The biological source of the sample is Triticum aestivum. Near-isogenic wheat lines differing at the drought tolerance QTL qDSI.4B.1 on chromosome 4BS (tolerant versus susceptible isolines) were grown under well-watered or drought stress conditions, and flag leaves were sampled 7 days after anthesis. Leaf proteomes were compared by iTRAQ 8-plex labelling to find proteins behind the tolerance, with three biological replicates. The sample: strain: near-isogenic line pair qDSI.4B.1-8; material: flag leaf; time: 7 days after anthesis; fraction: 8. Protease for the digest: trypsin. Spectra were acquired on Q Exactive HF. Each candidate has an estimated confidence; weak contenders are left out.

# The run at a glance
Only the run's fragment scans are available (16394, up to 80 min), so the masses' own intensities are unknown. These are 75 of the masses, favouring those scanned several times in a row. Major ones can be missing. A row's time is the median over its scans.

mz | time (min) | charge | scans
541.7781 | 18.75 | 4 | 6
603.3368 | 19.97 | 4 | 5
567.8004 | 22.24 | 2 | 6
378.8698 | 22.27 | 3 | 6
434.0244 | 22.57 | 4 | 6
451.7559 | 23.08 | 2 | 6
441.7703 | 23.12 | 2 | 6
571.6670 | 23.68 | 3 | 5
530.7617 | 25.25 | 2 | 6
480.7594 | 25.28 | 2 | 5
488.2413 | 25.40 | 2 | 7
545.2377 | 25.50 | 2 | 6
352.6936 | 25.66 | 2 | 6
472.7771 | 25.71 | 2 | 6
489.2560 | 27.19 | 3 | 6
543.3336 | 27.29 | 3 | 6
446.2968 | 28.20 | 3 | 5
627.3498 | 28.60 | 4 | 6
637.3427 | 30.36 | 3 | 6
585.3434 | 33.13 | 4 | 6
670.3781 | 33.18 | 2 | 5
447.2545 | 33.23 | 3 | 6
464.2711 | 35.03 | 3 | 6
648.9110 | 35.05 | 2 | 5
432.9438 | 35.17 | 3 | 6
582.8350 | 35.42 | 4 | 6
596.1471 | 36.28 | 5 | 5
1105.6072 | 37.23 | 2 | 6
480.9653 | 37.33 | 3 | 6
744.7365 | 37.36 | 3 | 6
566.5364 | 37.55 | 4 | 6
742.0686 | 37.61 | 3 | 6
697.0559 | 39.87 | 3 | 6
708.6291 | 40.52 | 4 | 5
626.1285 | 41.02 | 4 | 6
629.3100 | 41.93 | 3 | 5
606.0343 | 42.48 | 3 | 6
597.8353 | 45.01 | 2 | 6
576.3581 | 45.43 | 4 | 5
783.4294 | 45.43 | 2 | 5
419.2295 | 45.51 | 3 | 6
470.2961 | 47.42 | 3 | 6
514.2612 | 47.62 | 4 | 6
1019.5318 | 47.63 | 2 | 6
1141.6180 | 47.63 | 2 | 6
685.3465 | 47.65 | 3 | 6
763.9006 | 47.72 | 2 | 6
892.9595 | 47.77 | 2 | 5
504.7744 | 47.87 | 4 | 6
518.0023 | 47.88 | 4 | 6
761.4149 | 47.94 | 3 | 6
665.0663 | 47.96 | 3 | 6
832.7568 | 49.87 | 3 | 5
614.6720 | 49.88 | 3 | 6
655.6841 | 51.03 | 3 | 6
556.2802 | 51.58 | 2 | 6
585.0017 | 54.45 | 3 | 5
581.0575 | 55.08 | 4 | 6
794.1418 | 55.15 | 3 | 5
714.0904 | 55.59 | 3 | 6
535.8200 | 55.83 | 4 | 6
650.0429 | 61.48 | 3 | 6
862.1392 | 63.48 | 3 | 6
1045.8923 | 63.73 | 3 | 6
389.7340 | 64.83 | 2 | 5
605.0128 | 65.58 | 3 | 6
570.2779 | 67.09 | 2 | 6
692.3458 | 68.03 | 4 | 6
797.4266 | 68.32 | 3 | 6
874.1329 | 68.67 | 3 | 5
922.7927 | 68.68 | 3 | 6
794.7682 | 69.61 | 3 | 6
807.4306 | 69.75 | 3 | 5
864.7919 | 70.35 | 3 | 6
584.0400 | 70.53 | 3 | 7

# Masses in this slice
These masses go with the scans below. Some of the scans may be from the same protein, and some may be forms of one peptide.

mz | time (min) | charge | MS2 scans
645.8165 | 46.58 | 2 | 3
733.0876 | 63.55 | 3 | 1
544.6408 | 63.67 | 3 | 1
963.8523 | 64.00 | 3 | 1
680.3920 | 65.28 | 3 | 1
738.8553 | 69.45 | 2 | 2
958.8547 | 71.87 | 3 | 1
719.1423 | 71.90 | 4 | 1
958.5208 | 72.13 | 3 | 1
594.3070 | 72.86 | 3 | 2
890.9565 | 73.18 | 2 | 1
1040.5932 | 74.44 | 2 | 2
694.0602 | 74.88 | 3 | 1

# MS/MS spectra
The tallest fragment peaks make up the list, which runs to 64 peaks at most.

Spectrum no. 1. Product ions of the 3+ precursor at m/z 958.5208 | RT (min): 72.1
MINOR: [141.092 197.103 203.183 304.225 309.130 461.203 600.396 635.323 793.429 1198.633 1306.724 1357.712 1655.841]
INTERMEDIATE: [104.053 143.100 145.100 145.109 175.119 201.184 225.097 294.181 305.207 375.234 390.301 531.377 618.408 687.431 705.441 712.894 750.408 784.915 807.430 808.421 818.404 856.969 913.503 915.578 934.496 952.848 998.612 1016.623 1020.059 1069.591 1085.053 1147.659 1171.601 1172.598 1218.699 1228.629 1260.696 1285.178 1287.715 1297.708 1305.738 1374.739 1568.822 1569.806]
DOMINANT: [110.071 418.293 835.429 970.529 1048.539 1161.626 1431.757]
Ion assignments:
- 835.429: y7
- 418.293: b1
- 110.071: imm H
- 1431.757: y13
- 1161.626: y10
- 1048.539: y9
- 970.529: b16^2
- 531.377: b2
- 705.441: b4
- 175.119: y1
- 934.496: y8
- 807.430: b13^2
- 687.431: b4-18
- 915.578: b6
- 856.969: b14^2
- 1260.696: y11
- 1374.739: y12
- 1016.623: b7
- 375.234: y3
- 1305.738: b10
- 1218.699: b9
- 390.301: a1
- 1568.822: y14
- 1228.629: y23^2
- 1020.059: b17^2
- 952.848: precursor-17^3
- 618.408: b3
- 998.612: b7-18
- 818.404: y7-17
- 1147.659: b8
- 750.408: b12^2
- 784.915: y14^2
- 913.503: b15^2
- 1085.053: y20^2
- 712.894: b11-18^2
- 225.097: int(SH)
- 104.053: imm M
- 1287.715: b10-18
- 1357.712: y12-17
- 309.130: int(HGN)
- 197.103: int(SH-28)
- 461.203: int(PAYE)
- 1655.841: y15
- 600.396: b3-18
First choice: [iTRAQ8plex]-IISSPLTMASHGNVLNVPAYETVR
Confidence: 0.90
Could also be: [iTRAQ8plex]-IISSPLTMASHGNVINVPAYETVR (prob. 0.05)
From: Uncharacterized protein (LOC123077432, A0A3B6GPC9)

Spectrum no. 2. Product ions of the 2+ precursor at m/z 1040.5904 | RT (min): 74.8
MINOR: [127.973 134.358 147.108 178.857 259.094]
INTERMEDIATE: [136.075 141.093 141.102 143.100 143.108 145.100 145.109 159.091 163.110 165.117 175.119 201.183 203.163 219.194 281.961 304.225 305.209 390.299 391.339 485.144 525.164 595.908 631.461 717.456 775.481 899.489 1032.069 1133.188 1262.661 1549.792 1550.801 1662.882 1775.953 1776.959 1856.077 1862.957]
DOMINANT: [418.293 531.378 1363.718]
Ion assignments:
- 418.293: b1
- 531.378: b2
- 1363.718: y11
- 1550.801: y12 isotope
- 175.119: y1
- 1662.882: y13
- 390.299: a1
- 1262.661: y10
- 1549.792: y12
- 717.456: b3
- 305.209: tag ion
- 775.481: y6
- 1032.069: precursor-17^2
- 159.091: imm W
First choice: [iTRAQ8plex]-LLWTTEQEQLFIVR
Confidence: 0.90
From: Plastid lipid-associated protein/fibrillin conserved domain-containing protein (CAMPLR22A2D_LOCUS4132, A0A9R1EW67)

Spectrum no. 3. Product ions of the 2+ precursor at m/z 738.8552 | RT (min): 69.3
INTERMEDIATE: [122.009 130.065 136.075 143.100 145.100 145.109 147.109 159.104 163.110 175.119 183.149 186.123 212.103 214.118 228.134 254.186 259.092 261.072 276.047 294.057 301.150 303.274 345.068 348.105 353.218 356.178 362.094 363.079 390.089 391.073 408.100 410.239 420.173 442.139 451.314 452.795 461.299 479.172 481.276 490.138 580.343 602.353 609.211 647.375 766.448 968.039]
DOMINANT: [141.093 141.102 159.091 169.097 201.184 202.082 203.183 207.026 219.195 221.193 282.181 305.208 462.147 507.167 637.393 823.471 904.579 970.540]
Ion assignments:
- 637.393: y2
- 970.540: y4
- 823.471: y3
- 207.026: b2
- 507.167: b5
- 159.091: imm W
- 408.100: b4
- 390.089: b4-18
- 391.073: b4-17
- 479.172: a5
- 122.009: a1
- 766.448: int(FWK[iTRAQ8plex])
- 294.057: b3
- 490.138: b5-17
- 276.047: b3-18
- 301.150: int(SNV)
First choice: C[Methylthio]GSNVFWK[iTRAQ8plex]W
Confidence: 0.99
From: Photosystem I reaction center subunit N, chloroplastic (CAMPLR22A2D_LOCUS1000, A0A9R1EPY3)

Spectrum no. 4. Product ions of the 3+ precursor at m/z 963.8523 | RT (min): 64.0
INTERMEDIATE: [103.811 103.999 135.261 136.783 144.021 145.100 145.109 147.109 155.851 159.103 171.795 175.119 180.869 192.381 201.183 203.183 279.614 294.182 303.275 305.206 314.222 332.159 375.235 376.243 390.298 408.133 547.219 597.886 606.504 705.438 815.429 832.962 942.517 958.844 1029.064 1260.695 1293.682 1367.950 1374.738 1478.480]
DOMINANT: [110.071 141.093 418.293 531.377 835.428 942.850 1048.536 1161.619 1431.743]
Compared with scan 1, the neutral mass is about 15.99 Da heavier. Shared peaks include scan 1's y1, y3, y7, y9, y10, y11, y12 and y13. Moved by the same mass, divided by the ion's charge: that scan's b13^2 to 815.429.
Ion assignments:
- 835.428: y7
- 418.293: b1
- 1161.619: y10
- 942.850: precursor-64^3 isotope
- 110.071: imm H
- 1048.536: y9
- 531.377: b2
- 1431.743: y13
- 175.119: y1
- 942.517: precursor-64^3
- 815.429: b13^2
- 1374.738: y12
- 705.438: b4
- 390.298: a1
- 1260.695: y11
- 375.235: y3
- 332.159: int(PAY)
First choice: [iTRAQ8plex]-IISSPLTM[Oxidation]ASHGNVLNVPAYETVR
Confidence: 0.85
Could also be: [iTRAQ8plex]-IISSPLTM[Oxidation]ASHGNVINVPAYETVR (prob. 0.05)
From: Uncharacterized protein (LOC123077432, A0A3B6GPC9)

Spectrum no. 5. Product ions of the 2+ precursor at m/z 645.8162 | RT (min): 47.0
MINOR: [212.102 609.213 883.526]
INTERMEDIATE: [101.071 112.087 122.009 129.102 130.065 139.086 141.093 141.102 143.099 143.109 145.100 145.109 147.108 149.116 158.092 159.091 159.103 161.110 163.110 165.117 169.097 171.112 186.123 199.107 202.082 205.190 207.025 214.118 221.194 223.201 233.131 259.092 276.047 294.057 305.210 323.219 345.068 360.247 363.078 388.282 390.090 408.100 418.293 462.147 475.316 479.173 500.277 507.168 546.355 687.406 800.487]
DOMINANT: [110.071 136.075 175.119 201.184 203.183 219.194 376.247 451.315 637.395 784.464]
Compared with scan 3, the neutral mass is about 186.08 Da lighter. Shared peaks include that scan's b2, b3, b4 and b5. Shifted by that mass: that scan's y2 to 451.315 (y1 here), y3 to 637.395 (y2 here), y4 to 784.464 (y3 here).
Ion assignments:
- 451.315: y1
- 637.395: y2
- 784.464: y3
- 305.210: tag ion
- 207.025: b2
- 159.091: imm W
- 507.168: b5
- 390.090: b4-18
- 408.100: b4
- 479.173: a5
- 276.047: b3-18
- 294.057: b3
- 122.009: a1
- 883.526: y4
First choice: C[Methylthio]GSNVFWK[iTRAQ8plex]
Confidence: 0.99
From: Photosystem I reaction center subunit N, chloroplastic (CAMPLR22A2D_LOCUS1000, A0A9R1EPY3)

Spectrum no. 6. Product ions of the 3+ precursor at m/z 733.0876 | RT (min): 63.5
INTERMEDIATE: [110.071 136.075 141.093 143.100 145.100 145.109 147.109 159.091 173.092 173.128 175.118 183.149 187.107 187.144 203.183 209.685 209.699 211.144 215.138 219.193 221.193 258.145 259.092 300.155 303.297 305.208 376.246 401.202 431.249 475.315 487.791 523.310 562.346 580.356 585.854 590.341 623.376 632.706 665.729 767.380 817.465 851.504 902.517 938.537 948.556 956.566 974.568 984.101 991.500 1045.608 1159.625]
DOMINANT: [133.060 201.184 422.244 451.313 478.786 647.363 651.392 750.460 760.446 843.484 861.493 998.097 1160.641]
Ion assignments:
- 651.392: y3
- 760.446: b5
- 843.484: b6-18
- 451.313: y1
- 1160.641: b9
- 861.493: b6
- 647.363: b4
- 750.460: y4
- 590.341: b3
- 580.356: y2
- 376.246: b1
- 475.315: b2
- 938.537: y6
- 401.202: int(TLAD)
- 300.155: int(LAD)
- 305.208: tag ion
- 851.504: y5
- 215.138: int(IT)
- 974.568: b7
- 187.144: int(IT-28)
- 1045.608: b8
- 187.107: int(VS)
- 956.566: b7-18
- 562.346: a3
First choice: [iTRAQ8plex]-AVDGITLADVSTVAEK[iTRAQ8plex]
Confidence: 0.99
From: Uncharacterized protein (LOC123077432, A0A3B6GPC9)

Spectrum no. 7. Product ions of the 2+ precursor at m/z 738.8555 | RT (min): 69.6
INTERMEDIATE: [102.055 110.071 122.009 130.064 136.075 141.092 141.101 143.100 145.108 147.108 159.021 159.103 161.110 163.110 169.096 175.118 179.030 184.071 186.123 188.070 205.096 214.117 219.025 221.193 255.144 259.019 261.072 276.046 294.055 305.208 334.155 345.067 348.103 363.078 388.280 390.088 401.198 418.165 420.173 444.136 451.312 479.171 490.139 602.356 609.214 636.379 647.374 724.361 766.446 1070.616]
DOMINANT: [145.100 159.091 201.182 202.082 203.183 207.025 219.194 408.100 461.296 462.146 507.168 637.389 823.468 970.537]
The same precursor as scan 3 and at about the same time. Recurring here: scan 3's b2, b3, b4, b5, y2, y3 and y4.
Ion assignments:
- 637.389: y2
- 970.537: y4
- 823.468: y3
- 207.025: b2
- 507.168: b5
- 159.091: imm W
- 408.100: b4
- 390.088: b4-18
- 305.208: tag ion
- 479.171: a5
- 490.139: b5-17
- 766.446: int(FWK[iTRAQ8plex])
- 276.046: b3-18
- 294.055: b3
- 122.009: a1
- 205.096: y1
- 179.030: a2
First choice: C[Methylthio]GSNVFWK[iTRAQ8plex]W
Confidence: 0.99
From: Photosystem I reaction center subunit N, chloroplastic (CAMPLR22A2D_LOCUS1000, A0A9R1EPY3)

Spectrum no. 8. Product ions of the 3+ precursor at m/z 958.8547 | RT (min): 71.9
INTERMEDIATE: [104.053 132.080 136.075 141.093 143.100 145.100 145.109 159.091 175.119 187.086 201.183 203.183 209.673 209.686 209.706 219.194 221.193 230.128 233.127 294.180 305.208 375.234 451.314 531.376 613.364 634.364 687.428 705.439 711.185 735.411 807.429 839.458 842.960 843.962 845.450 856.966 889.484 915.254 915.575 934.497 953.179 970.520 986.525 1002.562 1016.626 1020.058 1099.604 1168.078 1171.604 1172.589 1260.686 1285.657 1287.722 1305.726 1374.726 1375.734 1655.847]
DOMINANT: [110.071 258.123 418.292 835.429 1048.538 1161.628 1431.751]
Ion assignments:
- 835.429: y7
- 418.292: b1
- 1161.628: y10
- 110.071: imm H
- 1431.751: y13
- 1048.538: y9
- 531.376: b2
- 175.119: y1
- 705.439: b4
- 807.429: b13^2
- 305.208: tag ion
- 970.520: b16^2
- 934.497: y8
- 856.966: b14^2
- 687.428: b4-18
- 1020.058: b17^2
- 1016.626: b7
- 915.575: b6
- 1287.722: b10-18
- 1375.734: y12 isotope
- 1305.726: b10
- 104.053: imm M
- 1374.726: y12
- 1260.686: y11
- 375.234: y3
- 136.075: imm Y
- 1655.847: y15
First choice: [iTRAQ8plex]-IISSPLTMASHGNVLNVPAYETVR isolated at M+1
Confidence: 0.50
Could also be: [iTRAQ8plex]-IISSPLTMASHGNVINVPAYETVR isolated at M+1 (prob. 0.50)
From: Uncharacterized protein (LOC123077432, A0A3B6GPC9)

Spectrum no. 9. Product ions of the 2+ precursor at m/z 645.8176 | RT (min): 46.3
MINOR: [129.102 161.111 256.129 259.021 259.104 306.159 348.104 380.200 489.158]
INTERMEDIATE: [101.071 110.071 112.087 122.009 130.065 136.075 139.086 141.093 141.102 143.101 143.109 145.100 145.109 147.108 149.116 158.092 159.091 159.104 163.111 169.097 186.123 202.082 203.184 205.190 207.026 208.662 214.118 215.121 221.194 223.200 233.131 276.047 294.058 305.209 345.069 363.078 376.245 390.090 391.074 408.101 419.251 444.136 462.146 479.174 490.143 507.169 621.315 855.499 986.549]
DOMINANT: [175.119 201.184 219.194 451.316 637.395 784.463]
The same precursor as scan 5. Recurring here: that scan's b2, b3, b4, b5, y1, y2 and y3.
Ion assignments:
- 451.316: y1
- 637.395: y2
- 784.463: y3
- 207.026: b2
- 507.169: b5
- 159.091: imm W
- 390.090: b4-18
- 408.101: b4
- 479.174: a5
- 294.058: b3
- 490.143: b5-17
- 391.074: b4-17
- 122.009: a1
- 276.047: b3-18
- 489.158: b5-18
- 259.104: int(GSN)
First choice: C[Methylthio]GSNVFWK[iTRAQ8plex]
Confidence: 0.99
From: Photosystem I reaction center subunit N, chloroplastic (CAMPLR22A2D_LOCUS1000, A0A9R1EPY3)

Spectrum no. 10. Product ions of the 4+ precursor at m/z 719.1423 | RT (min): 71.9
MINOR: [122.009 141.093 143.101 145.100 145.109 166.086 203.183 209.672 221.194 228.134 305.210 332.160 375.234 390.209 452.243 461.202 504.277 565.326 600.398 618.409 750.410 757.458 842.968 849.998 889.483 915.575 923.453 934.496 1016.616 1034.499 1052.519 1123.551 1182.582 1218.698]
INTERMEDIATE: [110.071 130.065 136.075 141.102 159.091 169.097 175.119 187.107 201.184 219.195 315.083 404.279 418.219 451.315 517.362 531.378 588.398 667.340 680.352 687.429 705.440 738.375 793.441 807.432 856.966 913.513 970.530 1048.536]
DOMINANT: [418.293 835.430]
Same neutral mass as scan 1, at another charge and at about the same time. The peaks in common include scan 1's b14^2, b15^2, b16^2, y1, y3, y7, y8 and y9.
Ion assignments:
- 835.430: y7
- 418.293: b1
- 807.432: b13^2
- 856.966: b14^2
- 738.375: y6
- 667.340: y5
- 175.119: y1
- 418.219: y7^2
- 970.530: b16^2
- 136.075: imm Y
- 110.071: imm H
- 169.097: int(PA)
- 705.440: b4
- 141.102: int(PA-28)
- 687.429: b4-18
- 531.378: b2
- 913.513: b15^2
- 1048.536: y9
- 305.210: tag ion
- 750.410: b12^2
- 375.234: y3
- 915.575: b6
- 600.398: b3-18
- 332.160: int(PAY)
- 504.277: y4
- 1218.698: b9
- 1016.616: b7
- 934.496: y8
- 618.409: b3
- 228.134: int(LN)
- 461.202: int(PAYE)
First choice: [iTRAQ8plex]-IISSPLTMASHGNVLNVPAYETVR
Confidence: 0.90
Could also be: [iTRAQ8plex]-IISSPLTMASHGNVINVPAYETVR (prob. 0.05)
From: Uncharacterized protein (LOC123077432, A0A3B6GPC9)

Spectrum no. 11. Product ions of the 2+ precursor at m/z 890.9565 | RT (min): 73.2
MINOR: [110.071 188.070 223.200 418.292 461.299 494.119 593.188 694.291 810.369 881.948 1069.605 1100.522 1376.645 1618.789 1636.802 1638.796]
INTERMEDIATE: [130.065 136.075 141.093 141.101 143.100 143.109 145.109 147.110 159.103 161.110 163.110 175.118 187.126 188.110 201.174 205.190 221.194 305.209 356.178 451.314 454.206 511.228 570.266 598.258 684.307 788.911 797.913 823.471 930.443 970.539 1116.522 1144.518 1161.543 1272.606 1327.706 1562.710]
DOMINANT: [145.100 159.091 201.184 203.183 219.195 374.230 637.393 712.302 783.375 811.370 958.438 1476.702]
Against scan 7, the neutral mass is about 304.20 Da heavier. Recurring here: scan 7's y2, y3 and y4. Shifted by that mass: scan 7's b2 to 511.228, b3 to 598.258, b4 to 712.302, b5 to 811.370.
Ion assignments:
- 712.302: b4
- 958.438: b6
- 811.370: b5
- 159.091: imm W
- 637.393: y2
- 783.375: a5
- 454.206: b1
- 1144.518: b7
- 788.911: b8^2
- 823.471: y3
- 305.209: tag ion
- 970.539: y4
- 930.443: a6
- 1116.522: a7
- 511.228: b2
- 598.258: b3
- 1327.706: y8
- 570.266: a3
- 684.307: a4
- 881.948: precursor-18^2
- 694.291: b4-18
- 1069.605: y5
First choice: [iTRAQ8plex]-C[Methylthio]GSNVFWK[iTRAQ8plex]W
Confidence: 0.99
From: Photosystem I reaction center subunit N, chloroplastic (CAMPLR22A2D_LOCUS1000, A0A9R1EPY3)

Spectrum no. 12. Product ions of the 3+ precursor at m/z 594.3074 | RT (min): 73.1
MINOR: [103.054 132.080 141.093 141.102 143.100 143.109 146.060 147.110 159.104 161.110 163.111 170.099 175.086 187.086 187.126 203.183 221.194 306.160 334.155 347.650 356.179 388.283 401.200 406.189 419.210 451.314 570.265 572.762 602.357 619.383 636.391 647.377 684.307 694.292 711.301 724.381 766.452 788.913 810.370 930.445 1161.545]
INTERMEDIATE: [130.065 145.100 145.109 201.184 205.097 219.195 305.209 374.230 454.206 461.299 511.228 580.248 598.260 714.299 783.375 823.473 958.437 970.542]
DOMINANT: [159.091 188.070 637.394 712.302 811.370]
Same neutral mass as scan 11, at another charge and at about the same time. Recurring here: that scan's b3, b4, b5, b6, b8^2, y2, y3 and y4.
Ion assignments:
- 712.302: b4
- 159.091: imm W
- 811.370: b5
- 637.394: y2
- 958.437: b6
- 823.473: y3
- 783.375: a5
- 205.097: y1
- 305.209: tag ion
- 598.260: b3
- 454.206: b1
- 511.228: b2
- 580.248: b3-18
- 970.542: y4
- 694.292: b4-18
- 684.307: a4
- 619.383: y2-18
- 930.445: a6
- 306.160: int(FW-28)
- 788.913: b8^2
- 187.086: y1-18
- 766.452: int(FWK[iTRAQ8plex])
- 334.155: int(FW)
- 570.265: a3
First choice: [iTRAQ8plex]-C[Methylthio]GSNVFWK[iTRAQ8plex]W
Confidence: 0.99
From: Photosystem I reaction center subunit N, chloroplastic (CAMPLR22A2D_LOCUS1000, A0A9R1EPY3)

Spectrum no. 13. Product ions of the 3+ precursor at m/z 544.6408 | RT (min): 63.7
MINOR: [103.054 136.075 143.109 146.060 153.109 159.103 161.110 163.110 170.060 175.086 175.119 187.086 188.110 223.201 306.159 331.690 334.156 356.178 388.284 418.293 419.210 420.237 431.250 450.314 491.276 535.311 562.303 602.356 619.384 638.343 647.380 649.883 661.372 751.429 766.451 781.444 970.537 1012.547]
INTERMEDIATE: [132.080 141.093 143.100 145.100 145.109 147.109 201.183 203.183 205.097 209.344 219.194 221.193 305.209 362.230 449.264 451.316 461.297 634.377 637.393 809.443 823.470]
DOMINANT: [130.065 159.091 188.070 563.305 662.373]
Relative to scan 11, this peptide measures about 149.00 Da lighter. Recurring here: that scan's y2, y3 and y4. Moved by the same mass: that scan's b2 to 362.230 (b1 here), b3 to 449.264 (b2 here), b4 to 563.305 (b3 here), b5 to 662.373 (b4 here), b6 to 809.443 (b5 here).
Ion assignments:
- 563.305: b3
- 159.091: imm W
- 662.373: b4
- 637.393: y2
- 809.443: b5
- 634.377: a4
- 823.470: y3
- 362.230: b1
- 205.097: y1
- 305.209: tag ion
- 449.264: b2
- 781.444: a5
- 535.311: y5^2
- 187.086: y1-18
- 970.537: y4
- 334.156: int(FW)
- 619.384: y2-18
- 431.250: b2-18
- 306.159: int(FW-28)
- 766.451: int(FWK[iTRAQ8plex])
First choice: [iTRAQ8plex]-GSNVFWK[iTRAQ8plex]W
Confidence: 0.99
From: Photosystem I reaction center subunit N, chloroplastic (CAMPLR22A2D_LOCUS1000, A0A9R1EPY3)

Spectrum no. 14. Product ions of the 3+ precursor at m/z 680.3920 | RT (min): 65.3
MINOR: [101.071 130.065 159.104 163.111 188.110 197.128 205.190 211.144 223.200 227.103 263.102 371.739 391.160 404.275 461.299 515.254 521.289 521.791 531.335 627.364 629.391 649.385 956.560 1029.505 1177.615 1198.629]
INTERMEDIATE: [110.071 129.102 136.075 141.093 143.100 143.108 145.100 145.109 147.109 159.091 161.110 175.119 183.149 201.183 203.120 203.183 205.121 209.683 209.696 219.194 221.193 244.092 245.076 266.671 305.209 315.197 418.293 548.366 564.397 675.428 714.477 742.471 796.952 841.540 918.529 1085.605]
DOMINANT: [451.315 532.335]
Ion assignments:
- 532.335: b2
- 451.315: y1
- 418.293: b1
- 742.471: b4
- 841.540: b5
- 564.397: y2
- 305.209: tag ion
- 714.477: a4
- 1085.605: b7
- 675.428: y3-17
- 391.160: int(FDQ)
- 629.391: b3
- 956.560: b6
- 101.071: imm Q
First choice: [iTRAQ8plex]-LNPLVN[Deamidated]EFDQIK[iTRAQ8plex]
Confidence: 0.99
From: Uncharacterized protein (LOC123077432, A0A3B6GPC9)

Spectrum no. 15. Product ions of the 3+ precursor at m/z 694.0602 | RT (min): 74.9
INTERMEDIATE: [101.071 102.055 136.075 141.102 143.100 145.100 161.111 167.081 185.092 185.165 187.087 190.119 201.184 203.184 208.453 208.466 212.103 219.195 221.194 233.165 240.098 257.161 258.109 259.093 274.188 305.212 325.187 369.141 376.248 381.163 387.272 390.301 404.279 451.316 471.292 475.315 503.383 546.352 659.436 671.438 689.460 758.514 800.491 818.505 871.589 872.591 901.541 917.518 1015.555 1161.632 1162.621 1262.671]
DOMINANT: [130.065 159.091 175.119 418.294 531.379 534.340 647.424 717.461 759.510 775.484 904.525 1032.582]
The same neutral mass as scan 2, at another charge and at about the same time. Shared peaks include scan 2's b1, b2, b3, y1, y6 and y10.
Ion assignments:
- 531.379: b2
- 418.294: b1
- 159.091: imm W
- 175.119: y1
- 534.340: y4
- 904.525: y7
- 1032.582: y8
- 647.424: y5
- 775.484: y6
- 717.461: b3
- 274.188: y2
- 305.212: tag ion
- 258.109: int(EQ)
- 689.460: a3
- 101.071: imm Q
- 387.272: y3
- 240.098: int(EQ-18)
- 1161.632: y9
- 102.055: imm E
- 800.491: b4-18
- 1015.555: y8-17
- 818.505: b4
- 1262.671: y10
- 503.383: a2
- 257.161: y2-17
- 901.541: b5-18
- 390.301: a1
First choice: [iTRAQ8plex]-LLWTTEQEQLFIVR
Confidence: 0.99
From: Plastid lipid-associated protein/fibrillin conserved domain-containing protein (CAMPLR22A2D_LOCUS4132, A0A9R1EW67)

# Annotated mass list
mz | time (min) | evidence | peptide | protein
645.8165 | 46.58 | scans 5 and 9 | C[Methylthio]GSNVFWK[iTRAQ8plex] | Photosystem I reaction center subunit N, chloroplastic (A0A9R1EPY3)
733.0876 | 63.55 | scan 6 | [iTRAQ8plex]-AVDGITLADVSTVAEK[iTRAQ8plex] | Uncharacterized protein (A0A3B6GPC9)
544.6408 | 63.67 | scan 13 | [iTRAQ8plex]-GSNVFWK[iTRAQ8plex]W | Photosystem I reaction center subunit N, chloroplastic (A0A9R1EPY3)
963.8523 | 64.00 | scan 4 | [iTRAQ8plex]-IISSPLTM[Oxidation]ASHGNVLNVPAYETVR | Uncharacterized protein (A0A3B6GPC9)
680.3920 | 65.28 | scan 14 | [iTRAQ8plex]-LNPLVN[Deamidated]EFDQIK[iTRAQ8plex] | Uncharacterized protein (A0A3B6GPC9)
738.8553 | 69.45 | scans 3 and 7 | C[Methylthio]GSNVFWK[iTRAQ8plex]W | Photosystem I reaction center subunit N, chloroplastic (A0A9R1EPY3)
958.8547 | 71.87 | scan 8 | [iTRAQ8plex]-IISSPLTMASHGNVLNVPAYETVR isolated at M+1 (I or L uncertain) | Uncharacterized protein (A0A3B6GPC9)
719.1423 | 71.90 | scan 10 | [iTRAQ8plex]-IISSPLTMASHGNVLNVPAYETVR | Uncharacterized protein (A0A3B6GPC9)
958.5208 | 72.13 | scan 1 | [iTRAQ8plex]-IISSPLTMASHGNVLNVPAYETVR | Uncharacterized protein (A0A3B6GPC9)
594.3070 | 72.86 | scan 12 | [iTRAQ8plex]-C[Methylthio]GSNVFWK[iTRAQ8plex]W | Photosystem I reaction center subunit N, chloroplastic (A0A9R1EPY3)
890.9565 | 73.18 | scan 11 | [iTRAQ8plex]-C[Methylthio]GSNVFWK[iTRAQ8plex]W | Photosystem I reaction center subunit N, chloroplastic (A0A9R1EPY3)
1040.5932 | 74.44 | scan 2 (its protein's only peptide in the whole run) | [iTRAQ8plex]-LLWTTEQEQLFIVR | Plastid lipid-associated protein/fibrillin conserved domain-containing protein (A0A9R1EW67) (rests on one peptide)
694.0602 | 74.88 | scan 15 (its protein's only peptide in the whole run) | [iTRAQ8plex]-LLWTTEQEQLFIVR | Plastid lipid-associated protein/fibrillin conserved domain-containing protein (A0A9R1EW67) (rests on one peptide)

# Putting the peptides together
- Scans 1, 4, 6, 8, 10 and 14: 3 peptides of Uncharacterized protein (LOC123077432, A0A3B6GPC9). These scans cover residues 405-416 and 511-550 of its 556 residues.
- Scans 3, 5, 7, 9, 11, 12 and 13: 3 peptides of Photosystem I reaction center subunit N, chloroplastic (CAMPLR22A2D_LOCUS1000, A0A9R1EPY3). These scans cover residues 137-145 of its 145 residues.